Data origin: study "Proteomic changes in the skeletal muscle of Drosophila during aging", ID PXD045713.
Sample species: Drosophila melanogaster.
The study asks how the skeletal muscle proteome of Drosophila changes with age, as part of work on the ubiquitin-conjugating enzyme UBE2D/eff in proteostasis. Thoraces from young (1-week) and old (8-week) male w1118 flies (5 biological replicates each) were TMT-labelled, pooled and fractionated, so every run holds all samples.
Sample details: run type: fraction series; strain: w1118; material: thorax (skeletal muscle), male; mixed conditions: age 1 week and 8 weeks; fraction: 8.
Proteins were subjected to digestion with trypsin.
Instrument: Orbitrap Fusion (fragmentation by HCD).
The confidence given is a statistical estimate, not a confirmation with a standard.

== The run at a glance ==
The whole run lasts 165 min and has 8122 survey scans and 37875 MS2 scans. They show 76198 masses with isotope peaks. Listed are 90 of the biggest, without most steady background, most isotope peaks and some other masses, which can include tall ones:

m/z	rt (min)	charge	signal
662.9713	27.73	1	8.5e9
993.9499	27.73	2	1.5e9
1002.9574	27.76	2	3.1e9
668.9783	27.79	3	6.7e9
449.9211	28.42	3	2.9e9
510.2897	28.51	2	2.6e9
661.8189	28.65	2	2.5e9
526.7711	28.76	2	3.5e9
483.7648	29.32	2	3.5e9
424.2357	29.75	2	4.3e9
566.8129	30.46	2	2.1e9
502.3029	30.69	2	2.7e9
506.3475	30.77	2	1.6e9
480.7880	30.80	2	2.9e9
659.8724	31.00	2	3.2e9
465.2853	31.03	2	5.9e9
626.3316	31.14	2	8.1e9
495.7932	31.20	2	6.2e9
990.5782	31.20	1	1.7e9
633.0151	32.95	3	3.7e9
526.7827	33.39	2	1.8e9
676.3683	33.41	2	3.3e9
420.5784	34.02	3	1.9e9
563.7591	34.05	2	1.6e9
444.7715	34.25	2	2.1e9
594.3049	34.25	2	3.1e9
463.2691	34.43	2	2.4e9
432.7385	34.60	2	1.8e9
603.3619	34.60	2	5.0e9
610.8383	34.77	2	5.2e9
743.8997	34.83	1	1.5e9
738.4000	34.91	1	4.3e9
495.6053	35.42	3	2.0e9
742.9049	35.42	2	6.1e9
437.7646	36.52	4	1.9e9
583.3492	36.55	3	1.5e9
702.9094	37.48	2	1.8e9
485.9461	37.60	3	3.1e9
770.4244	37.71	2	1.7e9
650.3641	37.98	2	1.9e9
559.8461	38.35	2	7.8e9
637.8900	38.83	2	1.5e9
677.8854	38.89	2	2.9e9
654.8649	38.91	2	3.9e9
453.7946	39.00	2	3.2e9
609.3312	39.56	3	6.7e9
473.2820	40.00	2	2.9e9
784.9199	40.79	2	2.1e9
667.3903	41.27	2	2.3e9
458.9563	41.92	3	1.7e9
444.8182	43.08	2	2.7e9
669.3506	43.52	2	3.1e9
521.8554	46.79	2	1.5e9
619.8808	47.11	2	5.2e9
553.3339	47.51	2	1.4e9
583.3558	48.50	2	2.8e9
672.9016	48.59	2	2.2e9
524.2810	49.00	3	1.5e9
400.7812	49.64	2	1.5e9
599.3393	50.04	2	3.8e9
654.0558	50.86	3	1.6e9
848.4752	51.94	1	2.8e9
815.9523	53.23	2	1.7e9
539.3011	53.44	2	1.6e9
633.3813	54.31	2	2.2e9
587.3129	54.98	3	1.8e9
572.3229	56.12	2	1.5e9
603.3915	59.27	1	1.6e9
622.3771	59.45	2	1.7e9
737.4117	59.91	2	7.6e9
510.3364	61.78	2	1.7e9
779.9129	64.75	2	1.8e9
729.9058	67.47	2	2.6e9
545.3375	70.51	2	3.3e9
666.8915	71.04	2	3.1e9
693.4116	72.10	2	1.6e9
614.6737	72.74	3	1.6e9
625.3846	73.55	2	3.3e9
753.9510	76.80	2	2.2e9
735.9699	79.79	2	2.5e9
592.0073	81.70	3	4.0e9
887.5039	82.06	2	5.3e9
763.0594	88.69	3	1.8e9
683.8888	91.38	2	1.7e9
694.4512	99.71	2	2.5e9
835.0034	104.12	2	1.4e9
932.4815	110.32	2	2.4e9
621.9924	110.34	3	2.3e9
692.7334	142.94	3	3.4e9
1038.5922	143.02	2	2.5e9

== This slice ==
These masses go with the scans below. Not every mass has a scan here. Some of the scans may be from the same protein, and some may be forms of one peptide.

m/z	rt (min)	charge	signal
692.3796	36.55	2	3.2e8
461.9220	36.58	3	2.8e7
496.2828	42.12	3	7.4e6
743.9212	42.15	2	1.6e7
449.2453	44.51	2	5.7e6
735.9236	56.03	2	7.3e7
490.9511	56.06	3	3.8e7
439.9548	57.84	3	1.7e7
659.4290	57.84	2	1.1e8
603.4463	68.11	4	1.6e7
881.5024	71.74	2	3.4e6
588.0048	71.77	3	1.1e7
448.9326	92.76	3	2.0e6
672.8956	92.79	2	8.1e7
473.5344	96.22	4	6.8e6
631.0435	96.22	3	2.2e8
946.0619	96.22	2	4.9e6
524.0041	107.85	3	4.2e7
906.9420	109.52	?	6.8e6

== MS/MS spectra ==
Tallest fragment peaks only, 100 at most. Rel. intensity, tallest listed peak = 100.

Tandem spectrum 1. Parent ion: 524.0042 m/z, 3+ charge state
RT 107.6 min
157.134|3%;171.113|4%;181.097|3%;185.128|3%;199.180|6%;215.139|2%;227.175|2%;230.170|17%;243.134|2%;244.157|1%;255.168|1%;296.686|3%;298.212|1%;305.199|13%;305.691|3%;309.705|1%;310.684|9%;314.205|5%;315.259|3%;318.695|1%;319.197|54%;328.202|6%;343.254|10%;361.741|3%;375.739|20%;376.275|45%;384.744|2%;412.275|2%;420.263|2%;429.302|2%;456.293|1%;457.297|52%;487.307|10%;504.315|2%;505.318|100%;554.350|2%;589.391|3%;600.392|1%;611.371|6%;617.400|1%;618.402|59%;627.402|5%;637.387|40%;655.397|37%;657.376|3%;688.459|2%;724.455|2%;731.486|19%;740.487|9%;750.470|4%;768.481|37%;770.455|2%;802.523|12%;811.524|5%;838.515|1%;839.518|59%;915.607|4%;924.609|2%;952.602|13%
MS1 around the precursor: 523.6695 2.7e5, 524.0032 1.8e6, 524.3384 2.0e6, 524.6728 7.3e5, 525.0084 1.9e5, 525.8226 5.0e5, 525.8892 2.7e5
Ranked matches:
1. [+229.1629]-IVGTPAALELK[+229.1629], probability 0.60
2. [+229.1629]-IVGTPAAELLK[+229.1629], probability 0.15
Fragment assignments, taking the likeliest candidate: 376.275 = y1, 618.402 = y3, 309.705 = y3²⁺, 731.486 = y4, 802.523 = y5, 343.254 = b1, 600.392 = b4, 768.481 = b6, 839.518 = b7, 952.602 = b8, 750.470 = b6-H2O, 315.259 = a1, 740.487 = a6, 811.524 = a7, 924.609 = a8, 230.170 = whole tag

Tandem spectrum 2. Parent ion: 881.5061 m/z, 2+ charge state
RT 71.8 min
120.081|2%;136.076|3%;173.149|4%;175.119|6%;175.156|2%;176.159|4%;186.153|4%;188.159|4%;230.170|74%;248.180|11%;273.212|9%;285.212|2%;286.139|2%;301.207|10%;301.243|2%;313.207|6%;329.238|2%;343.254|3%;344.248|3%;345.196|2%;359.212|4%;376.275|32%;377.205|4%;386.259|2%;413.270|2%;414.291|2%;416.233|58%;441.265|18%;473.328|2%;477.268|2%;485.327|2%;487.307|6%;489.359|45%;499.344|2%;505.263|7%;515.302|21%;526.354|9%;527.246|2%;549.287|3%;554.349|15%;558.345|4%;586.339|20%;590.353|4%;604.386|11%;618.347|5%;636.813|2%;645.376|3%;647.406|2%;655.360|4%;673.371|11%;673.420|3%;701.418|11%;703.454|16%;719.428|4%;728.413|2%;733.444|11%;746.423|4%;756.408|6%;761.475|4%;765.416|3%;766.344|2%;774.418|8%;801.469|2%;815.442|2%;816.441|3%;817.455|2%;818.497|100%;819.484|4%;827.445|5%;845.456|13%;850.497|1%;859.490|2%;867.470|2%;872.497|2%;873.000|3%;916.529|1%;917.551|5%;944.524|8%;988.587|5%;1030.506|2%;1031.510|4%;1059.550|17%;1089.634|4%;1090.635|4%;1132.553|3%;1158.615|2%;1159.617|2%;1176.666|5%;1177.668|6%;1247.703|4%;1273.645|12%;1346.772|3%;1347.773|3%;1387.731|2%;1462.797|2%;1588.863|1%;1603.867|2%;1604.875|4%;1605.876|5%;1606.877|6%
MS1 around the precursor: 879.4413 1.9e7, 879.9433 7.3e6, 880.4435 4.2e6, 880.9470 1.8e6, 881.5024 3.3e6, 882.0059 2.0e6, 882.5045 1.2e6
Ranked matches:
1. [+229.1629]-ADVASTAVDVDLK[+229.1629], probability 0.99
From: Dehydrogenase/reductase SDR family protein 7-like (CG7601, Q9Y140)
Fragment assignments: 376.275 = y1, 489.359 = y2, 604.386 = y3, 703.454 = y4, 917.551 = y6, 988.587 = y7, 1089.634 = y8, 1176.666 = y9, 1247.703 = y10, 1346.772 = y11, 301.207 = b1, 416.233 = b2, 515.302 = b3, 586.339 = b4, 673.371 = b5, 774.418 = b6, 845.456 = b7, 944.524 = b8, 1059.550 = b9, 1158.615 = b10, 1273.645 = b11, 655.360 = b5-H2O, 756.408 = b6-H2O, 827.445 = b7-H2O, 273.212 = a1, 487.307 = a3, 558.345 = a4, 645.376 = a5, 746.423 = a6, 817.455 = a7, 916.529 = a8, 872.497 = precursor-H2O²⁺, 286.139 = DVA internal, 230.170 = whole tag, 873.000 = precursor-H2O²⁺ iso1, 1090.635 = y8 iso1, 1159.617 = b10 iso1, 1177.668 = y9 iso1, 1347.773 = y11 iso1

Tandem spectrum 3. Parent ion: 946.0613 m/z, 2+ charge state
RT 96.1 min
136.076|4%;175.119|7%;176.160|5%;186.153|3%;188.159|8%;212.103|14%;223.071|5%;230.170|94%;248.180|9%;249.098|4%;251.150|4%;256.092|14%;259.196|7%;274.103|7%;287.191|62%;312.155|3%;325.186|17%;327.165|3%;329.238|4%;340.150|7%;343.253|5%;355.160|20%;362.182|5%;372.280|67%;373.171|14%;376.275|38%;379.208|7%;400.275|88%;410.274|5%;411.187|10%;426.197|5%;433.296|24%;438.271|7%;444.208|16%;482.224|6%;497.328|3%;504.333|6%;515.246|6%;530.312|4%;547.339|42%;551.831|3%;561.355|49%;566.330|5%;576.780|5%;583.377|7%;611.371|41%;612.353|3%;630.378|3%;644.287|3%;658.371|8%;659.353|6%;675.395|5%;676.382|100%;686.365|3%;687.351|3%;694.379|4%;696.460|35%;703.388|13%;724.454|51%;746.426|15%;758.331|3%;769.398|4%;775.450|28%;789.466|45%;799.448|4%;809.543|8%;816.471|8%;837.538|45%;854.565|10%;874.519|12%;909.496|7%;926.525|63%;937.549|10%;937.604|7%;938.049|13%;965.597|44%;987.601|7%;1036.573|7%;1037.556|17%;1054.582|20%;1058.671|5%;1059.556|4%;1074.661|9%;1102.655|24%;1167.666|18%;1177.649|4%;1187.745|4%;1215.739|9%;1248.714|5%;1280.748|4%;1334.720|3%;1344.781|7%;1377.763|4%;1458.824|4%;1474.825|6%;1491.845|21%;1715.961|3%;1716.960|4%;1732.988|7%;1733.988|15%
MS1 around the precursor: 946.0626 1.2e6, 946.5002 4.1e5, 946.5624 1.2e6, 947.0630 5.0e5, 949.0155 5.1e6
Ranked matches:
1. [+229.1629]-GLPNLLQHIENGK[+229.1629], probability 0.99
From: C-1-tetrahydrofolate synthase, cytoplasmic (pug, O96553)
Fragment assignments: 376.275 = y1, 433.296 = y2, 547.339 = y3, 676.382 = y4, 789.466 = y5, 926.525 = y6, 1054.582 = y7, 1167.666 = y8, 1280.748 = y9, 1491.845 = y11, 746.426 = y11²⁺, 287.191 = b1, 400.275 = b2, 497.328 = b3, 611.371 = b4, 724.454 = b5, 837.538 = b6, 965.597 = b7, 1102.655 = b8, 551.831 = b8²⁺, 1215.739 = b9, 1344.781 = b10, 1458.824 = b11, 530.312 = y3-NH3, 658.371 = y4-H2O, 659.353 = y4-NH3, 909.496 = y6-NH3, 1036.573 = y7-H2O, 1037.556 = y7-NH3, 1377.763 = y10-NH3, 1474.825 = y11-NH3, 259.196 = a1, 372.280 = a2, 583.377 = a4, 696.460 = a5, 809.543 = a6, 937.604 = a7, 1074.661 = a8, 1187.745 = a9, 937.549 = precursor-NH3²⁺, 212.103 = PN internal, 251.150 = HI internal, 325.186 = LPN internal, 379.208 = LQH internal, 438.271 = LPNL internal, 566.330 = PNLLQ internal, 703.388 = PNLLQH internal, 230.170 = whole tag, 938.049 = precursor-NH3²⁺ iso1

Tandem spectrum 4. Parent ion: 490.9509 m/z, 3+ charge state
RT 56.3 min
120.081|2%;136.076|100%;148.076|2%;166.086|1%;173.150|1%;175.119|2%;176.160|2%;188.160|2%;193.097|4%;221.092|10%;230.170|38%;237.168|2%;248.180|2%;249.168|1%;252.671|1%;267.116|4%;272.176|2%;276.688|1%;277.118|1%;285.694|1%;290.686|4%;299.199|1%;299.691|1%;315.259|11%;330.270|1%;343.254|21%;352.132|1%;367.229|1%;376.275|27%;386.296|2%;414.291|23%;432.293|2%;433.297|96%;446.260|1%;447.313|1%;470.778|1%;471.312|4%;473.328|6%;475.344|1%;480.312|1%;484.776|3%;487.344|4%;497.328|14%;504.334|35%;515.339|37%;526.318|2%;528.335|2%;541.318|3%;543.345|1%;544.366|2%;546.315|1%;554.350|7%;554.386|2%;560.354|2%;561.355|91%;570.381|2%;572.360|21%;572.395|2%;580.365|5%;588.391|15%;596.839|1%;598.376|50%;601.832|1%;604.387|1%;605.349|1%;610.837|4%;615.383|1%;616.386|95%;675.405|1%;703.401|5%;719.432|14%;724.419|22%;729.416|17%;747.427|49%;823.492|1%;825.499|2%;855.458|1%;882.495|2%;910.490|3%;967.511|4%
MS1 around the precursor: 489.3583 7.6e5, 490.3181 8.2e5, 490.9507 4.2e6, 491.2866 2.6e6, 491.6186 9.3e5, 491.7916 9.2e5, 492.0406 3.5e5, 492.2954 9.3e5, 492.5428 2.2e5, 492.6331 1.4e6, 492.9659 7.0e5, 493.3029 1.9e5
Ranked matches:
1. [+229.1629]-IATTMYGAGK[+229.1629], probability 0.99
From: C-1-tetrahydrofolate synthase, cytoplasmic (pug, O96553)
Fragment assignments: 376.275 = y1, 433.297 = y2, 504.334 = y3, 252.671 = y3²⁺, 561.355 = y4, 724.419 = y5, 855.458 = y6, 343.254 = b1, 414.291 = b2, 515.339 = b3, 616.386 = b4, 747.427 = b5, 910.490 = b6, 967.511 = b7, 543.345 = y4-H2O, 497.328 = b3-H2O, 598.376 = b4-H2O, 729.416 = b5-H2O, 315.259 = a1, 386.296 = a2, 487.344 = a3, 588.391 = a4, 719.432 = a5, 882.495 = a6, 193.097 = YG-CO internal, 221.092 = YG internal, 352.132 = MYG internal, 136.076 = imm(Y), 230.170 = whole tag

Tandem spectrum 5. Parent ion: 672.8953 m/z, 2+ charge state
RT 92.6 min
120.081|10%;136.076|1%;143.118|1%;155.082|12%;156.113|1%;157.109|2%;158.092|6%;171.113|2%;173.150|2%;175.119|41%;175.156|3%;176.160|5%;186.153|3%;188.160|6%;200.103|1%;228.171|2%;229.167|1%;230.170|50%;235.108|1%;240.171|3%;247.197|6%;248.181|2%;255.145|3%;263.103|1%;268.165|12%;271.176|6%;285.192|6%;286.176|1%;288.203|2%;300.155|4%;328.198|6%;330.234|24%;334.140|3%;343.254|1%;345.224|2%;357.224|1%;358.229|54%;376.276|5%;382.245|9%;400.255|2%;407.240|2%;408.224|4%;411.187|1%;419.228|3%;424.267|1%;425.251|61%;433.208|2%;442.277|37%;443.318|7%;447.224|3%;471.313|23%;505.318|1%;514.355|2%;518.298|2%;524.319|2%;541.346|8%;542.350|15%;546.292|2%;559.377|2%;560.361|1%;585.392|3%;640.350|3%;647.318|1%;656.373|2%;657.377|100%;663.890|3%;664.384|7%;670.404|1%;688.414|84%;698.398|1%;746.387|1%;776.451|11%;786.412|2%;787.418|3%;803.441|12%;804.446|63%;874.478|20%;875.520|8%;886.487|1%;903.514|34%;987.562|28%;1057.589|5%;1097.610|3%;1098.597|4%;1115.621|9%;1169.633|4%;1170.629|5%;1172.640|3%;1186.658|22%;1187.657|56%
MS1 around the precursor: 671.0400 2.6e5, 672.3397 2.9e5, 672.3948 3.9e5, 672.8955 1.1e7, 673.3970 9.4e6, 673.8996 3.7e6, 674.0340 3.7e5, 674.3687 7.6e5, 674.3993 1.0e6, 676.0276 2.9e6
Ranked matches:
1. [+229.1629]-QLADFVPGLR, probability 0.99
From: C-1-tetrahydrofolate synthase, cytoplasmic (pug, O96553)
Fragment assignments: 175.119 = y1, 288.203 = y2, 345.224 = y3, 442.277 = y4, 541.346 = y5, 271.176 = y5²⁺, 688.414 = y6, 803.441 = y7, 874.478 = y8, 987.562 = y9, 358.229 = b1, 471.313 = b2, 542.350 = b3, 657.377 = b4, 804.446 = b5, 903.514 = b6, 1057.589 = b8, 157.109 = y1-H2O, 158.092 = y1-NH3, 328.198 = y3-NH3, 424.267 = y4-H2O, 425.251 = y4-NH3, 524.319 = y5-NH3, 786.412 = y7-NH3, 640.350 = b4-NH3, 787.418 = b5-NH3, 886.487 = b6-NH3, 330.234 = a1, 443.318 = a2, 514.355 = a3, 776.451 = a5, 875.520 = a6, 663.890 = precursor-H2O²⁺, 664.384 = precursor-NH3²⁺, 143.118 = GL-CO internal, 155.082 = PG internal, 171.113 = GL internal, 235.108 = DF-CO internal, 263.103 = DF internal, 268.165 = PGL internal, 300.155 = LAD internal, 334.140 = ADF internal, 433.208 = ADFV internal, 447.224 = LADF internal, 120.081 = imm(F), 230.170 = whole tag

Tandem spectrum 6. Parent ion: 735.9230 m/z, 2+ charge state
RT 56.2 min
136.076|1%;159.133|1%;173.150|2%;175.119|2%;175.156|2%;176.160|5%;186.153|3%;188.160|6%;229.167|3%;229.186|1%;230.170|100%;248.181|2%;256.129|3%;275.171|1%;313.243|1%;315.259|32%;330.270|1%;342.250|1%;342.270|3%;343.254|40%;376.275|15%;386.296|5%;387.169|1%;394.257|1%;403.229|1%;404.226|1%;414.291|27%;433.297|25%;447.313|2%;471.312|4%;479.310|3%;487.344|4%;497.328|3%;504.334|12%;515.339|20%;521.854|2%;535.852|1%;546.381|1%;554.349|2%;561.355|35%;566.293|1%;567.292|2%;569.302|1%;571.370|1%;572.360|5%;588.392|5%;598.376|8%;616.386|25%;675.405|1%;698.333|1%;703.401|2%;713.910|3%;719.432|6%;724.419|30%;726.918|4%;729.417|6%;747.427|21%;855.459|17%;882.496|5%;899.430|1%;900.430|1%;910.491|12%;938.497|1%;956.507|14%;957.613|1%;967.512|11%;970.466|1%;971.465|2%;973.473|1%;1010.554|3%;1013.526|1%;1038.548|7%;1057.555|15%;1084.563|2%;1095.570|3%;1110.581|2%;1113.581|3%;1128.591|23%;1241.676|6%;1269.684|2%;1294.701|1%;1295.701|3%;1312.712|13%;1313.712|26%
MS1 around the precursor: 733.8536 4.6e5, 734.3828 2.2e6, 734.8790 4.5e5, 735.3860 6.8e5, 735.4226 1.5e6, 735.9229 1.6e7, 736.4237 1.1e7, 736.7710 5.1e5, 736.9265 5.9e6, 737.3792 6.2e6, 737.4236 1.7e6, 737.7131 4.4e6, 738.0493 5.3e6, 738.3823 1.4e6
Same neutral mass as scan 4, at another charge and at about the same time. Recurring here: that scan's b6, b7, y1, y2, y3, y4, y5 and y6.
Ranked matches:
1. [+229.1629]-IATTMYGAGK[+229.1629], probability 0.99
From: C-1-tetrahydrofolate synthase, cytoplasmic (pug, O96553)
Fragment assignments: 376.275 = y1, 433.297 = y2, 504.334 = y3, 561.355 = y4, 724.419 = y5, 855.459 = y6, 956.507 = y7, 1057.555 = y8, 1128.591 = y9, 343.254 = b1, 414.291 = b2, 515.339 = b3, 616.386 = b4, 747.427 = b5, 910.491 = b6, 967.512 = b7, 1038.548 = b8, 1095.570 = b9, 938.497 = y7-H2O, 1110.581 = y9-H2O, 497.328 = b3-H2O, 598.376 = b4-H2O, 729.417 = b5-H2O, 315.259 = a1, 386.296 = a2, 487.344 = a3, 588.392 = a4, 719.432 = a5, 882.496 = a6, 1010.554 = a8, 726.918 = precursor-H2O²⁺, 136.076 = imm(Y), 230.170 = whole tag

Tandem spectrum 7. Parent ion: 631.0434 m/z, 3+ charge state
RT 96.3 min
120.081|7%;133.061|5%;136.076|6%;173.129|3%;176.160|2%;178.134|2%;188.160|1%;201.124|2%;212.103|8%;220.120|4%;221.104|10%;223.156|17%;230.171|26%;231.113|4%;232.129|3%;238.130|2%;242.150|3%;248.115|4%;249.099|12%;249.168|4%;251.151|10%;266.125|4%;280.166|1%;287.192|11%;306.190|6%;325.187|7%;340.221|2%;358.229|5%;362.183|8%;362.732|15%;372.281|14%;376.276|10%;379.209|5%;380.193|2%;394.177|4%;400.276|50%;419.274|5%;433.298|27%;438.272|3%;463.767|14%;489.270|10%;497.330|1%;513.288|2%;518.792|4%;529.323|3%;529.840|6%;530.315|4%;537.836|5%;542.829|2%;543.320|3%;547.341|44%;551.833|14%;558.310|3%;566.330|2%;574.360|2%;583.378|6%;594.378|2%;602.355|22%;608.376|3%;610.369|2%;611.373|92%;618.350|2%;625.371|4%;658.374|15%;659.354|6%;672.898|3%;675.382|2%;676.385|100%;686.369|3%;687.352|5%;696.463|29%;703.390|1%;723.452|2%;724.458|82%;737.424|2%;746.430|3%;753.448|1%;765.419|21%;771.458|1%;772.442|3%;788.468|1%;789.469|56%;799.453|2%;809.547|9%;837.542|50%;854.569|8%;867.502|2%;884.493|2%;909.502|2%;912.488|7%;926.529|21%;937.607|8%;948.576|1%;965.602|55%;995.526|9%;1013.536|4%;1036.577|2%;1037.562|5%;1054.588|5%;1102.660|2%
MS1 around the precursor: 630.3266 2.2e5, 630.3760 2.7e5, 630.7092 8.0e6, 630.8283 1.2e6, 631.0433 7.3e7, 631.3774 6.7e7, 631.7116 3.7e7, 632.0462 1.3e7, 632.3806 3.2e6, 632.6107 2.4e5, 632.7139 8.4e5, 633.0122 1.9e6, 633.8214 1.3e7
Same neutral mass as scan 3, at another charge and at about the same time. Shared peaks include scan 3's y1, y2, y3, y4, y5, y6, y7 and y11²⁺.
Ranked matches:
1. [+229.1629]-GLPNLLQHIENGK[+229.1629], probability 0.99
From: C-1-tetrahydrofolate synthase, cytoplasmic (pug, O96553)
Fragment assignments: 376.276 = y1, 433.298 = y2, 547.341 = y3, 676.385 = y4, 789.469 = y5, 926.529 = y6, 463.767 = y6²⁺, 1054.588 = y7, 746.430 = y11²⁺, 287.192 = b1, 400.276 = b2, 497.330 = b3, 611.373 = b4, 724.458 = b5, 837.542 = b6, 965.602 = b7, 1102.660 = b8, 551.833 = b8²⁺, 608.376 = b9²⁺, 672.898 = b10²⁺, 530.315 = y3-NH3, 658.374 = y4-H2O, 659.354 = y4-NH3, 771.458 = y5-H2O, 772.442 = y5-NH3, 909.502 = y6-NH3, 1036.577 = y7-H2O, 1037.562 = y7-NH3, 518.792 = y7-H2O²⁺, 737.424 = y11-H2O²⁺, 948.576 = b7-NH3, 542.829 = b8-H2O²⁺, 543.320 = b8-NH3²⁺, 372.281 = a2, 583.378 = a4, 696.463 = a5, 809.547 = a6, 937.607 = a7, 625.371 = precursor-NH3³⁺, 212.103 = PN internal, 223.156 = HI-CO internal, 238.130 = QH-CO internal, 242.150 = LQ internal, 251.151 = HI internal, 266.125 = QH internal, 325.187 = LPN internal, 362.183 = HIE-H2O internal, 379.209 = LQH internal, 380.193 = HIE internal, 438.272 = LPNL internal, 566.330 = PNLLQ internal, 703.390 = PNLLQH internal, 230.171 = whole tag

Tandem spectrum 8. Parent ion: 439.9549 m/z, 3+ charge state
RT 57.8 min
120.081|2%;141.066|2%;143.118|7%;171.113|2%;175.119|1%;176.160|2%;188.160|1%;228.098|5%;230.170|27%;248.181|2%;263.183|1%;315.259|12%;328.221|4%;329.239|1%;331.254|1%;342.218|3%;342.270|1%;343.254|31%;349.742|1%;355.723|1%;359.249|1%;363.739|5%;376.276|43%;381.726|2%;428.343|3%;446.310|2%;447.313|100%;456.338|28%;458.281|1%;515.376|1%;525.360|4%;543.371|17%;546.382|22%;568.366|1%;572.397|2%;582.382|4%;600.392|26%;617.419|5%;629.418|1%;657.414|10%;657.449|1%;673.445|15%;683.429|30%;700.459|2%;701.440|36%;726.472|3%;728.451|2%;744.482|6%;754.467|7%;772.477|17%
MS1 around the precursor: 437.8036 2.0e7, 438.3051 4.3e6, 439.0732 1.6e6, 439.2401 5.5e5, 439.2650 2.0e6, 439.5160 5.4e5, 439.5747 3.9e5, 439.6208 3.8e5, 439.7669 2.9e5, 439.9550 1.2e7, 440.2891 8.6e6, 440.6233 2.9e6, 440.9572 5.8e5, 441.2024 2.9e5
Ranked matches:
1. [+229.1629]-IISGTAVAK[+229.1629], probability 0.99
From: C-1-tetrahydrofolate synthase, cytoplasmic (pug, O96553)
Fragment assignments: 376.276 = y1, 447.313 = y2, 546.382 = y3, 617.419 = y4, 343.254 = b1, 456.338 = b2, 543.371 = b3, 600.392 = b4, 701.440 = b5, 772.477 = b6, 359.249 = y1-NH3, 700.459 = y5-H2O, 525.360 = b3-H2O, 582.382 = b4-H2O, 683.429 = b5-H2O, 754.467 = b6-H2O, 315.259 = a1, 428.343 = a2, 515.376 = a3, 572.397 = a4, 673.445 = a5, 744.482 = a6, 143.118 = AV-CO internal, 171.113 = AV internal, 230.170 = whole tag

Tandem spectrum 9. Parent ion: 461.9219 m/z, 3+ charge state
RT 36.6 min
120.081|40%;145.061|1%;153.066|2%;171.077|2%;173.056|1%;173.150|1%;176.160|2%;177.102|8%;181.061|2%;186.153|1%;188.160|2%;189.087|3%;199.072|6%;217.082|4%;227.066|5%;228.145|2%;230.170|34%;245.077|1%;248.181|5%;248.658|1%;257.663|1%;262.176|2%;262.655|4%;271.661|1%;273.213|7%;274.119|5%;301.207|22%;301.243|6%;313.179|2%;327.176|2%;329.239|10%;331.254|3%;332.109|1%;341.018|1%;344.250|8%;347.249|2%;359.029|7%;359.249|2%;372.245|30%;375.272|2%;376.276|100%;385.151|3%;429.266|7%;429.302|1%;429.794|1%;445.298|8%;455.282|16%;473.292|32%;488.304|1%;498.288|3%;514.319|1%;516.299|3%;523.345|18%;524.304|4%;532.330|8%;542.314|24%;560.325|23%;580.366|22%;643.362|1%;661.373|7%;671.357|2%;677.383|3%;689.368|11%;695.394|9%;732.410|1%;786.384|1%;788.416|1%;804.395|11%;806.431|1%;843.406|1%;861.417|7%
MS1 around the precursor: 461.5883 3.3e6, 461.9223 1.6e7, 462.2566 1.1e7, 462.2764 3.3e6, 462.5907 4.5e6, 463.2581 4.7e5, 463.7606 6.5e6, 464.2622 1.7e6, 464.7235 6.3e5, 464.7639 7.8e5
Ranked matches:
1. [+229.1629]-AATSEDGFK[+229.1629], probability 0.99
From: Sterol carrier protein 2 (ScpX, Q9VJ43)
Fragment assignments: 376.276 = y1, 523.345 = y2, 262.176 = y2²⁺, 580.366 = y3, 695.394 = y4, 301.207 = b1, 372.245 = b2, 473.292 = b3, 560.325 = b4, 689.368 = b5, 804.395 = b6, 861.417 = b7, 359.249 = y1-NH3, 677.383 = y4-H2O, 806.431 = y5-H2O, 455.282 = b3-H2O, 542.314 = b4-H2O, 671.357 = b5-H2O, 786.384 = b6-H2O, 843.406 = b7-H2O, 273.213 = a1, 344.250 = a2, 445.298 = a3, 532.330 = a4, 661.373 = a5, 145.061 = DG-CO internal, 171.077 = TS-H2O internal, 173.056 = DG internal, 189.087 = TS internal, 199.072 = SE-H2O internal, 217.082 = SE internal, 227.066 = ED-H2O internal, 245.077 = ED internal, 332.109 = SED internal, 120.081 = imm(F), 230.170 = whole tag

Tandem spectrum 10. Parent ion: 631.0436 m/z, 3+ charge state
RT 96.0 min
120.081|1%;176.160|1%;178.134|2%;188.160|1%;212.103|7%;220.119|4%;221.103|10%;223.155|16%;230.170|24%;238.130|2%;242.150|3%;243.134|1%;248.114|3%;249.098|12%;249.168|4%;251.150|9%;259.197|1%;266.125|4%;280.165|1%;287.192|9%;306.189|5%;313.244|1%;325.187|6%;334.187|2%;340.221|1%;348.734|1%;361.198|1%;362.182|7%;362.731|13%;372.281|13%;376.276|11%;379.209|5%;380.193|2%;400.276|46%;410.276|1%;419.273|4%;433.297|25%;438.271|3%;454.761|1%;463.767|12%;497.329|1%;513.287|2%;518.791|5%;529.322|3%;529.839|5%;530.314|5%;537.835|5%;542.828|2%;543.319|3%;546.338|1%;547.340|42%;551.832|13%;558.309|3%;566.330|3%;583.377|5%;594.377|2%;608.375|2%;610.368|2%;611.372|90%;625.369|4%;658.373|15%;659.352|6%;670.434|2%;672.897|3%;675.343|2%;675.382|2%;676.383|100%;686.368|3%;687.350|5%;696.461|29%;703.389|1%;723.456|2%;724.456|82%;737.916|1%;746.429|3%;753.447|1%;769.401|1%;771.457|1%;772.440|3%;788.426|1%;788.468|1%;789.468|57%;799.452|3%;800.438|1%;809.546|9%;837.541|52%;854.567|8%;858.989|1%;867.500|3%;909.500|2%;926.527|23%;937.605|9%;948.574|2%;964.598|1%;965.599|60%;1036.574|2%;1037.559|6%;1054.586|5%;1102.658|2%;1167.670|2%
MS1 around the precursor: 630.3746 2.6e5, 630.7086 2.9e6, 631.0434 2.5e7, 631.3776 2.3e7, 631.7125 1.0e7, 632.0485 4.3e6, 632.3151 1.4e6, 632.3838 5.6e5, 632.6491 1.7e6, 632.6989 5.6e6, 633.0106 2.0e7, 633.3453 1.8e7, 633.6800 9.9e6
The same precursor as scan 7 and at about the same time. The peaks in common include that scan's y2, y3, y4, y5, y6, y6²⁺, y7 and y11²⁺.
Ranked matches:
1. [+229.1629]-GLPNLLQHIENGK[+229.1629], probability 0.99
From: C-1-tetrahydrofolate synthase, cytoplasmic (pug, O96553)
Fragment assignments: 376.276 = y1, 433.297 = y2, 547.340 = y3, 676.383 = y4, 789.468 = y5, 926.527 = y6, 463.767 = y6²⁺, 1054.586 = y7, 1167.670 = y8, 746.429 = y11²⁺, 287.192 = b1, 400.276 = b2, 497.329 = b3, 611.372 = b4, 724.456 = b5, 837.541 = b6, 965.599 = b7, 1102.658 = b8, 551.832 = b8²⁺, 608.375 = b9²⁺, 672.897 = b10²⁺, 530.314 = y3-NH3, 658.373 = y4-H2O, 659.352 = y4-NH3, 771.457 = y5-H2O, 772.440 = y5-NH3, 909.500 = y6-NH3, 454.761 = y6-H2O²⁺, 1036.574 = y7-H2O, 1037.559 = y7-NH3, 518.791 = y7-H2O²⁺, 737.916 = y11-NH3²⁺, 948.574 = b7-NH3, 542.828 = b8-H2O²⁺, 543.319 = b8-NH3²⁺, 259.197 = a1, 372.281 = a2, 583.377 = a4, 696.461 = a5, 809.546 = a6, 937.605 = a7, 625.369 = precursor-NH3³⁺, 212.103 = PN internal, 223.155 = HI-CO internal, 238.130 = QH-CO internal, 242.150 = LQ internal, 243.134 = IE internal, 251.150 = HI internal, 266.125 = QH internal, 325.187 = LPN internal, 362.182 = HIE-H2O internal, 379.209 = LQH internal, 380.193 = HIE internal, 438.271 = LPNL internal, 566.330 = PNLLQ internal, 703.389 = PNLLQH internal, 230.170 = whole tag

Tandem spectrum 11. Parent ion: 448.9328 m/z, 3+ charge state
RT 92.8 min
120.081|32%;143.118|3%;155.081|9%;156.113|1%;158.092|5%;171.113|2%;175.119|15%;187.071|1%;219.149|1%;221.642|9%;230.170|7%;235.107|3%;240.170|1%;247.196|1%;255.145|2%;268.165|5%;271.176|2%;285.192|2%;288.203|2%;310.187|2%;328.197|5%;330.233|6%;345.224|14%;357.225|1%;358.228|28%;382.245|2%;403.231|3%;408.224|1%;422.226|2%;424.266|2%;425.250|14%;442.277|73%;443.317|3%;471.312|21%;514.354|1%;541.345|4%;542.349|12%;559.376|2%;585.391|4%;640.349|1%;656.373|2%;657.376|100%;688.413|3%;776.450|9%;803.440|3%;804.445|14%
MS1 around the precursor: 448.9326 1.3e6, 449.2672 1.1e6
The same neutral mass as scan 5, in a different charge state and at about the same time. Shared peaks include scan 5's y1, y2, y3, y4, y5, y5²⁺, y6 and y7.
Ranked matches:
1. [+229.1629]-QLADFVPGLR, probability 0.99
From: C-1-tetrahydrofolate synthase, cytoplasmic (pug, O96553)
Fragment assignments: 175.119 = y1, 288.203 = y2, 345.224 = y3, 442.277 = y4, 221.642 = y4²⁺, 541.345 = y5, 271.176 = y5²⁺, 688.413 = y6, 803.440 = y7, 358.228 = b1, 471.312 = b2, 542.349 = b3, 657.376 = b4, 804.445 = b5, 158.092 = y1-NH3, 328.197 = y3-NH3, 424.266 = y4-H2O, 425.250 = y4-NH3, 640.349 = b4-NH3, 330.233 = a1, 443.317 = a2, 514.354 = a3, 776.450 = a5, 143.118 = GL-CO internal, 155.081 = PG internal, 171.113 = GL internal, 187.071 = AD internal, 268.165 = PGL internal, 120.081 = imm(F), 230.170 = whole tag

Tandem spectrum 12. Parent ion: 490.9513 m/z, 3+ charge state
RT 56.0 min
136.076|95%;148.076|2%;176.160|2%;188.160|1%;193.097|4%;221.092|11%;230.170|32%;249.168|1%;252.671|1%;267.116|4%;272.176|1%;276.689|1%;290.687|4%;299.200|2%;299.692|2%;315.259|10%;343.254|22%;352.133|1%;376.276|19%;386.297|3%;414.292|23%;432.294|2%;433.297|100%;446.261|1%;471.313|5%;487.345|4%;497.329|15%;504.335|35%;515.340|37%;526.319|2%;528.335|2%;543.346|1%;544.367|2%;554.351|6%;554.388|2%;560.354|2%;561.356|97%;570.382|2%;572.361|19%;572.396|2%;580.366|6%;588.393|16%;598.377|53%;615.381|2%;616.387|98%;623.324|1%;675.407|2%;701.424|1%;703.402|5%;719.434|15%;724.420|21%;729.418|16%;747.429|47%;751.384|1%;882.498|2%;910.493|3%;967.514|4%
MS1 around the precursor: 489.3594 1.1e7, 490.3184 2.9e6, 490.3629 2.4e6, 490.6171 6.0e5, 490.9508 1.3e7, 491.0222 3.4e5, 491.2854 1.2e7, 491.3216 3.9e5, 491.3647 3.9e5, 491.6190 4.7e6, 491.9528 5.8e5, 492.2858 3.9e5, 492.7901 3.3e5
Same neutral mass as scan 6, in a different charge state and at about the same time. The peaks in common include scan 6's b5, b6, b7, y1, y2, y3, y4 and y5.
Ranked matches:
1. [+229.1629]-IATTMYGAGK[+229.1629], probability 0.99
From: C-1-tetrahydrofolate synthase, cytoplasmic (pug, O96553)
Fragment assignments: 376.276 = y1, 433.297 = y2, 504.335 = y3, 252.671 = y3²⁺, 561.356 = y4, 724.420 = y5, 343.254 = b1, 414.292 = b2, 515.340 = b3, 616.387 = b4, 747.429 = b5, 910.493 = b6, 967.514 = b7, 543.346 = y4-H2O, 497.329 = b3-H2O, 598.377 = b4-H2O, 729.418 = b5-H2O, 315.259 = a1, 386.297 = a2, 487.345 = a3, 588.393 = a4, 719.434 = a5, 882.498 = a6, 193.097 = YG-CO internal, 221.092 = YG internal, 352.133 = MYG internal, 136.076 = imm(Y), 230.170 = whole tag

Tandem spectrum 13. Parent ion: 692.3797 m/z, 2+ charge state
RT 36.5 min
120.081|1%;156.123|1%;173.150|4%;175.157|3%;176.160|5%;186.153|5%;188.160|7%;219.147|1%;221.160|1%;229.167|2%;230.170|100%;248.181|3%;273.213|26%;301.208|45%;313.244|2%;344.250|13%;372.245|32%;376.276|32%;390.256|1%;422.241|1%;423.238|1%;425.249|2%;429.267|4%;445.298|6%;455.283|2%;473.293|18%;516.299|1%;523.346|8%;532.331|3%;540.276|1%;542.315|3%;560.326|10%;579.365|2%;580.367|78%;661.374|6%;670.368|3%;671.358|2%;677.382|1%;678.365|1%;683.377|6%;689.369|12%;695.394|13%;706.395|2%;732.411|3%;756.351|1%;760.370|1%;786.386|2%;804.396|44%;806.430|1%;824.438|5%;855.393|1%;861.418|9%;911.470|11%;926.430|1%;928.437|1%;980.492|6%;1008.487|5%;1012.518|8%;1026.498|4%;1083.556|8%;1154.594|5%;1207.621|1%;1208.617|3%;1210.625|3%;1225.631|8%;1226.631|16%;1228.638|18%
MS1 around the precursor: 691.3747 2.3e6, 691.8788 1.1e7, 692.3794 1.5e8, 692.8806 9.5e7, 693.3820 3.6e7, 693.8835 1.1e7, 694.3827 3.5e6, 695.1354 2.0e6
The same neutral mass as scan 9, at another charge and at about the same time. Recurring here: that scan's b4, b5, b6, b7, y1, y2, y3 and y4.
Ranked matches:
1. [+229.1629]-AATSEDGFK[+229.1629], probability 0.99
From: Sterol carrier protein 2 (ScpX, Q9VJ43)
Fragment assignments: 376.276 = y1, 523.346 = y2, 580.367 = y3, 695.394 = y4, 824.438 = y5, 911.470 = y6, 1012.518 = y7, 1083.556 = y8, 301.208 = b1, 372.245 = b2, 473.293 = b3, 560.326 = b4, 689.369 = b5, 804.396 = b6, 861.418 = b7, 1008.487 = b8, 677.382 = y4-H2O, 678.365 = y4-NH3, 806.430 = y5-H2O, 455.283 = b3-H2O, 542.315 = b4-H2O, 671.358 = b5-H2O, 786.386 = b6-H2O, 273.213 = a1, 344.250 = a2, 445.298 = a3, 532.331 = a4, 661.374 = a5, 980.492 = a8, 683.377 = precursor-H2O²⁺, 120.081 = imm(F), 230.170 = whole tag

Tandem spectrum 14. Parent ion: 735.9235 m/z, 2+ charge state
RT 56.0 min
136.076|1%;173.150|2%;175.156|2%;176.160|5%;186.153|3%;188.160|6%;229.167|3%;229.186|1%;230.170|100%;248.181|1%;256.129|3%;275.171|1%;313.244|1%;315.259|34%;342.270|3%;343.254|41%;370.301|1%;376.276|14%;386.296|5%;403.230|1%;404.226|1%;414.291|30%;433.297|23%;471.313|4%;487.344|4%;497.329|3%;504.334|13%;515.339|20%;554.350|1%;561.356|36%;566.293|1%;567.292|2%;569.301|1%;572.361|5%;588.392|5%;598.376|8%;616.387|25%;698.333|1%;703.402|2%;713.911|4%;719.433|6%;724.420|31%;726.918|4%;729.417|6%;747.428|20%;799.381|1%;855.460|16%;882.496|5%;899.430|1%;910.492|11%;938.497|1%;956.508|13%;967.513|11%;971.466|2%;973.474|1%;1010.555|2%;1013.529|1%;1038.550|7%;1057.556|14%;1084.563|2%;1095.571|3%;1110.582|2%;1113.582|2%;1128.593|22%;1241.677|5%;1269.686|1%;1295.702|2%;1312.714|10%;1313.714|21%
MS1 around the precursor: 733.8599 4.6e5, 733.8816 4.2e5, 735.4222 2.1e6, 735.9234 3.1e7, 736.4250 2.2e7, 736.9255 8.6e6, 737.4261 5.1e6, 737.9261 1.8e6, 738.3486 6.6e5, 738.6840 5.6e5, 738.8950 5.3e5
The same neutral mass as scan 12, in a different charge state and at about the same time. Shared peaks include scan 12's b5, b6, b7, y1, y2, y3, y4 and y5.
Ranked matches:
1. [+229.1629]-IATTMYGAGK[+229.1629], probability 0.99
From: C-1-tetrahydrofolate synthase, cytoplasmic (pug, O96553)
Fragment assignments: 376.276 = y1, 433.297 = y2, 504.334 = y3, 561.356 = y4, 724.420 = y5, 855.460 = y6, 956.508 = y7, 1057.556 = y8, 1128.593 = y9, 343.254 = b1, 414.291 = b2, 515.339 = b3, 616.387 = b4, 747.428 = b5, 910.492 = b6, 967.513 = b7, 1038.550 = b8, 1095.571 = b9, 938.497 = y7-H2O, 1110.582 = y9-H2O, 497.329 = b3-H2O, 598.376 = b4-H2O, 729.417 = b5-H2O, 315.259 = a1, 386.296 = a2, 487.344 = a3, 588.392 = a4, 719.433 = a5, 882.496 = a6, 1010.555 = a8, 726.918 = precursor-H2O²⁺, 136.076 = imm(Y), 230.170 = whole tag

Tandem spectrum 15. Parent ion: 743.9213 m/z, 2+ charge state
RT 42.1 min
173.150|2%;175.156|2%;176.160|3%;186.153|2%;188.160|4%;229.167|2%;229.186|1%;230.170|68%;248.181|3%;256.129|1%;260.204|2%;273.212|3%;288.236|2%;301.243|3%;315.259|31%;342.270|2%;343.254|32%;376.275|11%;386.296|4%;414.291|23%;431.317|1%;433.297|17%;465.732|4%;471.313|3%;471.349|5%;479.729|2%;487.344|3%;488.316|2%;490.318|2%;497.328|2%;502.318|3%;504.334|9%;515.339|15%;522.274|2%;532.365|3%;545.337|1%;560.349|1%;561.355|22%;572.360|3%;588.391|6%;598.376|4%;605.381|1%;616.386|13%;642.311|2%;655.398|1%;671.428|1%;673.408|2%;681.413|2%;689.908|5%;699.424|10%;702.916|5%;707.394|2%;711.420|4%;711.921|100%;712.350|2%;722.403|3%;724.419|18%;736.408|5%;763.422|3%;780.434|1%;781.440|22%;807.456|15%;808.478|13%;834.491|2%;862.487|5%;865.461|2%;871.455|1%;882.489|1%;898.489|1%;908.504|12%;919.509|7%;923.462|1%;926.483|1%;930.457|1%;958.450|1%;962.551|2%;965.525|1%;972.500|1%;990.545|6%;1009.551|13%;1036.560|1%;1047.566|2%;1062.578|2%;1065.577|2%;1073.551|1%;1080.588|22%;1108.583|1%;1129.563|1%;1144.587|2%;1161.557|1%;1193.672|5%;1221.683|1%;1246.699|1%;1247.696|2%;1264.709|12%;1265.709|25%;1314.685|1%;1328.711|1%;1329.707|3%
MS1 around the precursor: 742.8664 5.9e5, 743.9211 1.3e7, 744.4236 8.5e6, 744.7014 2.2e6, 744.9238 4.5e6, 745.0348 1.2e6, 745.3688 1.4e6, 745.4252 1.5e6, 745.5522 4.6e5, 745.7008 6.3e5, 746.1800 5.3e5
Relative to scan 14, this peptide measures about 16.00 Da heavier. Recurring here: that scan's b2, b3, b4, y1, y2, y3, y4 and y5. Moved by the same mass: that scan's b5 to 763.422, b6 to 926.483, y6 to 871.455, y7 to 972.500, y8 to 1073.551.
Ranked matches:
1. [+229.1629]-IATTM[+15.9949]YGAGK[+229.1629], probability 0.99
From: C-1-tetrahydrofolate synthase, cytoplasmic (pug, O96553)
Fragment assignments: 376.275 = y1, 433.297 = y2, 504.334 = y3, 561.355 = y4, 724.419 = y5, 871.455 = y6, 972.500 = y7, 1073.551 = y8, 1144.587 = y9, 343.254 = b1, 414.291 = b2, 515.339 = b3, 616.386 = b4, 763.422 = b5, 926.483 = b6, 707.394 = y5-NH3, 807.456 = y6-CH4SO, 908.504 = y7-CH4SO, 1009.551 = y8-CH4SO, 1080.588 = y9-CH4SO, 497.328 = b3-H2O, 598.376 = b4-H2O, 699.424 = b5-CH4SO, 862.487 = b6-CH4SO, 919.509 = b7-CH4SO, 990.545 = b8-CH4SO, 1047.566 = b9-CH4SO, 315.259 = a1, 386.296 = a2, 487.344 = a3, 588.391 = a4, 898.489 = a6, 711.921 = precursor-CH4SO²⁺, 230.170 = whole tag

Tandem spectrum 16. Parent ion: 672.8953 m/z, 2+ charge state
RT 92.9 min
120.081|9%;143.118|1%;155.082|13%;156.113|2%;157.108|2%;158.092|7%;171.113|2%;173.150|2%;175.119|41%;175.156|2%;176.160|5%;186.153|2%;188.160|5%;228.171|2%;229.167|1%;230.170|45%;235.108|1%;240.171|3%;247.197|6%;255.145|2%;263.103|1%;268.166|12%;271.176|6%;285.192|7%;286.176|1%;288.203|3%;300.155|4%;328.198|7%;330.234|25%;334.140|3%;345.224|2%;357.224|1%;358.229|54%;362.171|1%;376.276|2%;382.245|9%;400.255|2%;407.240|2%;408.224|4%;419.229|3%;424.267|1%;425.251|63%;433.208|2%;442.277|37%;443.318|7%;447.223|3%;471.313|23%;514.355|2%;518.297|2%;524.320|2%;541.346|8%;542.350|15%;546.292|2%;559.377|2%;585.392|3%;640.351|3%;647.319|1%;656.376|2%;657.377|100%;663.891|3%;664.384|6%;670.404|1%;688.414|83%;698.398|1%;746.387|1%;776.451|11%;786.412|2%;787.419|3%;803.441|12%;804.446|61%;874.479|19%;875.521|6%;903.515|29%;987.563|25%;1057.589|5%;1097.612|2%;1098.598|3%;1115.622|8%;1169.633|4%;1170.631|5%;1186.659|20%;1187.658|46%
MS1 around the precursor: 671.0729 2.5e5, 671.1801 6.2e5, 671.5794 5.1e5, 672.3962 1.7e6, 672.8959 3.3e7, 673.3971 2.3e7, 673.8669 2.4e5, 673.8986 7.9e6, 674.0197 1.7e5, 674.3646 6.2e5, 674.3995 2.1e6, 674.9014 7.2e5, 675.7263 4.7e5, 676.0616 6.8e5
The same precursor as scan 5 and at about the same time. Recurring here: that scan's y3, y4, y5, y5²⁺, y6, y7, y8 and y9.
Ranked matches:
1. [+229.1629]-QLADFVPGLR, probability 0.99
From: C-1-tetrahydrofolate synthase, cytoplasmic (pug, O96553)
Fragment assignments: 175.119 = y1, 288.203 = y2, 345.224 = y3, 442.277 = y4, 541.346 = y5, 271.176 = y5²⁺, 688.414 = y6, 803.441 = y7, 874.479 = y8, 987.563 = y9, 358.229 = b1, 471.313 = b2, 542.350 = b3, 657.377 = b4, 804.446 = b5, 903.515 = b6, 1057.589 = b8, 157.108 = y1-H2O, 158.092 = y1-NH3, 328.198 = y3-NH3, 424.267 = y4-H2O, 425.251 = y4-NH3, 524.320 = y5-NH3, 786.412 = y7-NH3, 640.351 = b4-NH3, 787.419 = b5-NH3, 330.234 = a1, 443.318 = a2, 514.355 = a3, 776.451 = a5, 875.521 = a6, 663.891 = precursor-H2O²⁺, 664.384 = precursor-NH3²⁺, 143.118 = GL-CO internal, 155.082 = PG internal, 171.113 = GL internal, 235.108 = DF-CO internal, 263.103 = DF internal, 268.166 = PGL internal, 300.155 = LAD internal, 334.140 = ADF internal, 362.171 = DFV internal, 433.208 = ADFV internal, 447.223 = LADF internal, 120.081 = imm(F), 230.170 = whole tag

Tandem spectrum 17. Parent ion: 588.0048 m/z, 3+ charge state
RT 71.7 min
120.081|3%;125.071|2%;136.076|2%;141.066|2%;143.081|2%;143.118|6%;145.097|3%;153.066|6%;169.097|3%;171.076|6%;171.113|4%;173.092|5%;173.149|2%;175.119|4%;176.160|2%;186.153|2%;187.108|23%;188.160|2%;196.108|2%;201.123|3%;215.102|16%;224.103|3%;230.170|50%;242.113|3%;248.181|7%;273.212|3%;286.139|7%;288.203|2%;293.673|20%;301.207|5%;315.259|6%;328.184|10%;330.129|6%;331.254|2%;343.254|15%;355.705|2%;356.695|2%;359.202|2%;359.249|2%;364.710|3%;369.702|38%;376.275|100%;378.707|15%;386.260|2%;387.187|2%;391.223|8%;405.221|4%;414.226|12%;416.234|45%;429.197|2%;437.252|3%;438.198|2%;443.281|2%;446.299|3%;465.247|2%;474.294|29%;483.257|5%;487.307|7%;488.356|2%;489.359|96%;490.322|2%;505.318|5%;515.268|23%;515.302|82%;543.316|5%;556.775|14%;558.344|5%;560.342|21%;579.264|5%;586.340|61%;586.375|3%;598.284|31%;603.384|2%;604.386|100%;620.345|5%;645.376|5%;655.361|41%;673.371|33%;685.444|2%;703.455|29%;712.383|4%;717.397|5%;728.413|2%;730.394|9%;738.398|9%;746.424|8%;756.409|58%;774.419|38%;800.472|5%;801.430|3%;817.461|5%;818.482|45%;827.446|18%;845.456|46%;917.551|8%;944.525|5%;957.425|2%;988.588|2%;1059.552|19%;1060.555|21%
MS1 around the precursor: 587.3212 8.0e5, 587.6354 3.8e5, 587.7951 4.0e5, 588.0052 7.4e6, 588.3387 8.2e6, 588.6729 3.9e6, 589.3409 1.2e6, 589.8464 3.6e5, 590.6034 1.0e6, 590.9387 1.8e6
The same neutral mass as scan 2, in a different charge state and at about the same time. The peaks in common include scan 2's b8, b9, y1, y2, y3, y4, y6 and y7.
Ranked matches:
1. [+229.1629]-ADVASTAVDVDLK[+229.1629], probability 0.99
From: Dehydrogenase/reductase SDR family protein 7-like (CG7601, Q9Y140)
Fragment assignments: 376.275 = y1, 489.359 = y2, 604.386 = y3, 703.455 = y4, 818.482 = y5, 917.551 = y6, 988.588 = y7, 301.207 = b1, 416.234 = b2, 515.302 = b3, 586.340 = b4, 673.371 = b5, 774.419 = b6, 845.456 = b7, 944.525 = b8, 1059.552 = b9, 359.249 = y1-NH3, 586.375 = y3-H2O, 685.444 = y4-H2O, 800.472 = y5-H2O, 655.361 = b5-H2O, 756.409 = b6-H2O, 827.446 = b7-H2O, 273.212 = a1, 487.307 = a3, 558.344 = a4, 645.376 = a5, 746.424 = a6, 817.461 = a7, 143.118 = VA-CO internal, 145.097 = TA-CO internal, 171.113 = VA internal, 173.092 = TA internal, 187.108 = DV-CO internal, 215.102 = DV internal, 286.139 = DVA internal, 328.184 = VDL internal, 330.129 = DVD internal, 387.187 = TAVD internal, 429.197 = VDVD internal, 230.170 = whole tag, 1060.555 = b9 iso1

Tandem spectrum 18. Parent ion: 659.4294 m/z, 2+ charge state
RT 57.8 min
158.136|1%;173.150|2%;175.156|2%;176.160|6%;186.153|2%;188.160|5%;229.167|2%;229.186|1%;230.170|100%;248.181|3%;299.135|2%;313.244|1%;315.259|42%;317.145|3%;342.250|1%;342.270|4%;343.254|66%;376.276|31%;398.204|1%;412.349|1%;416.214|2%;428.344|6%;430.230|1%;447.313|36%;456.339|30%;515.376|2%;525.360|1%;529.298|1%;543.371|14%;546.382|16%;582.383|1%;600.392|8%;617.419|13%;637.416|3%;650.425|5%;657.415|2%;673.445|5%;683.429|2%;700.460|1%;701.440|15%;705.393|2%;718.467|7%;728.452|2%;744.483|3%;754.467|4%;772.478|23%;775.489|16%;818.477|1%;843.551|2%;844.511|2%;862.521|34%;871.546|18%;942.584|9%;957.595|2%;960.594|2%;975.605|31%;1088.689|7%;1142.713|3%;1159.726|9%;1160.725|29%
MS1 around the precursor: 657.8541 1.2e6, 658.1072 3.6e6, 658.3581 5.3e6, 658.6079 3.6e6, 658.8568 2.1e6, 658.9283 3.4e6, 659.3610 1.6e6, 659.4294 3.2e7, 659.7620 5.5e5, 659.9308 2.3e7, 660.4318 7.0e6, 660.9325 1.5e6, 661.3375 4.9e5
The same neutral mass as scan 8, in a different charge state and at about the same time. Recurring here: scan 8's b3, b4, b5, b6, y1, y2, y3 and y4.
Ranked matches:
1. [+229.1629]-IISGTAVAK[+229.1629], probability 0.99
From: C-1-tetrahydrofolate synthase, cytoplasmic (pug, O96553)
Fragment assignments: 376.276 = y1, 447.313 = y2, 546.382 = y3, 617.419 = y4, 718.467 = y5, 775.489 = y6, 862.521 = y7, 975.605 = y8, 343.254 = b1, 456.339 = b2, 543.371 = b3, 600.392 = b4, 701.440 = b5, 772.478 = b6, 871.546 = b7, 942.584 = b8, 700.460 = y5-H2O, 844.511 = y7-H2O, 957.595 = y8-H2O, 525.360 = b3-H2O, 582.383 = b4-H2O, 683.429 = b5-H2O, 754.467 = b6-H2O, 315.259 = a1, 428.344 = a2, 515.376 = a3, 673.445 = a5, 744.483 = a6, 843.551 = a7, 650.425 = precursor-H2O²⁺, 317.145 = SGTA internal, 230.170 = whole tag

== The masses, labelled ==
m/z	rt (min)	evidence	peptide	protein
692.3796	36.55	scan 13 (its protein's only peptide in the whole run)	[+229.1629]-AATSEDGFK[+229.1629]	ScpX (rests on one peptide)
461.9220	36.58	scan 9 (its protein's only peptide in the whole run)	[+229.1629]-AATSEDGFK[+229.1629]	ScpX (rests on one peptide)
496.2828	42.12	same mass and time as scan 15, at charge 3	[+229.1629]-IATTM[+15.9949]YGAGK[+229.1629]	pug
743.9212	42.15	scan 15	[+229.1629]-IATTM[+15.9949]YGAGK[+229.1629]	pug
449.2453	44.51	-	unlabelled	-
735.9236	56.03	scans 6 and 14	[+229.1629]-IATTMYGAGK[+229.1629]	pug
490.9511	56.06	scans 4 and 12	[+229.1629]-IATTMYGAGK[+229.1629]	pug
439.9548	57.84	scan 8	[+229.1629]-IISGTAVAK[+229.1629]	pug
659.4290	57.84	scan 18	[+229.1629]-IISGTAVAK[+229.1629]	pug
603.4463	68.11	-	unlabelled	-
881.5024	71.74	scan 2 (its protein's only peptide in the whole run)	[+229.1629]-ADVASTAVDVDLK[+229.1629]	CG7601 (rests on one peptide)
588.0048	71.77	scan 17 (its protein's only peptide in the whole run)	[+229.1629]-ADVASTAVDVDLK[+229.1629]	CG7601 (rests on one peptide)
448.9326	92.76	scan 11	[+229.1629]-QLADFVPGLR	pug
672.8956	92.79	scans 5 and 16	[+229.1629]-QLADFVPGLR	pug
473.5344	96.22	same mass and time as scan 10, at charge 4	[+229.1629]-GLPNLLQHIENGK[+229.1629]	pug
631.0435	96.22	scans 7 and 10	[+229.1629]-GLPNLLQHIENGK[+229.1629]	pug
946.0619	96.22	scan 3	[+229.1629]-GLPNLLQHIENGK[+229.1629]	pug
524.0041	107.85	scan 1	[+229.1629]-IVGTPAALELK[+229.1629] (uncertain)	-
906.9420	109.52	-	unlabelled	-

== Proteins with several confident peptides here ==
- Scans 3, 4, 5, 6, 7, 8, 10, 11, 12, 14, 15, 16 and 18: 4 peptides of C-1-tetrahydrofolate synthase, cytoplasmic (pug, O96553). These scans cover residues 40-48, 64-73, 767-779 and 862-871 of its 968 residues.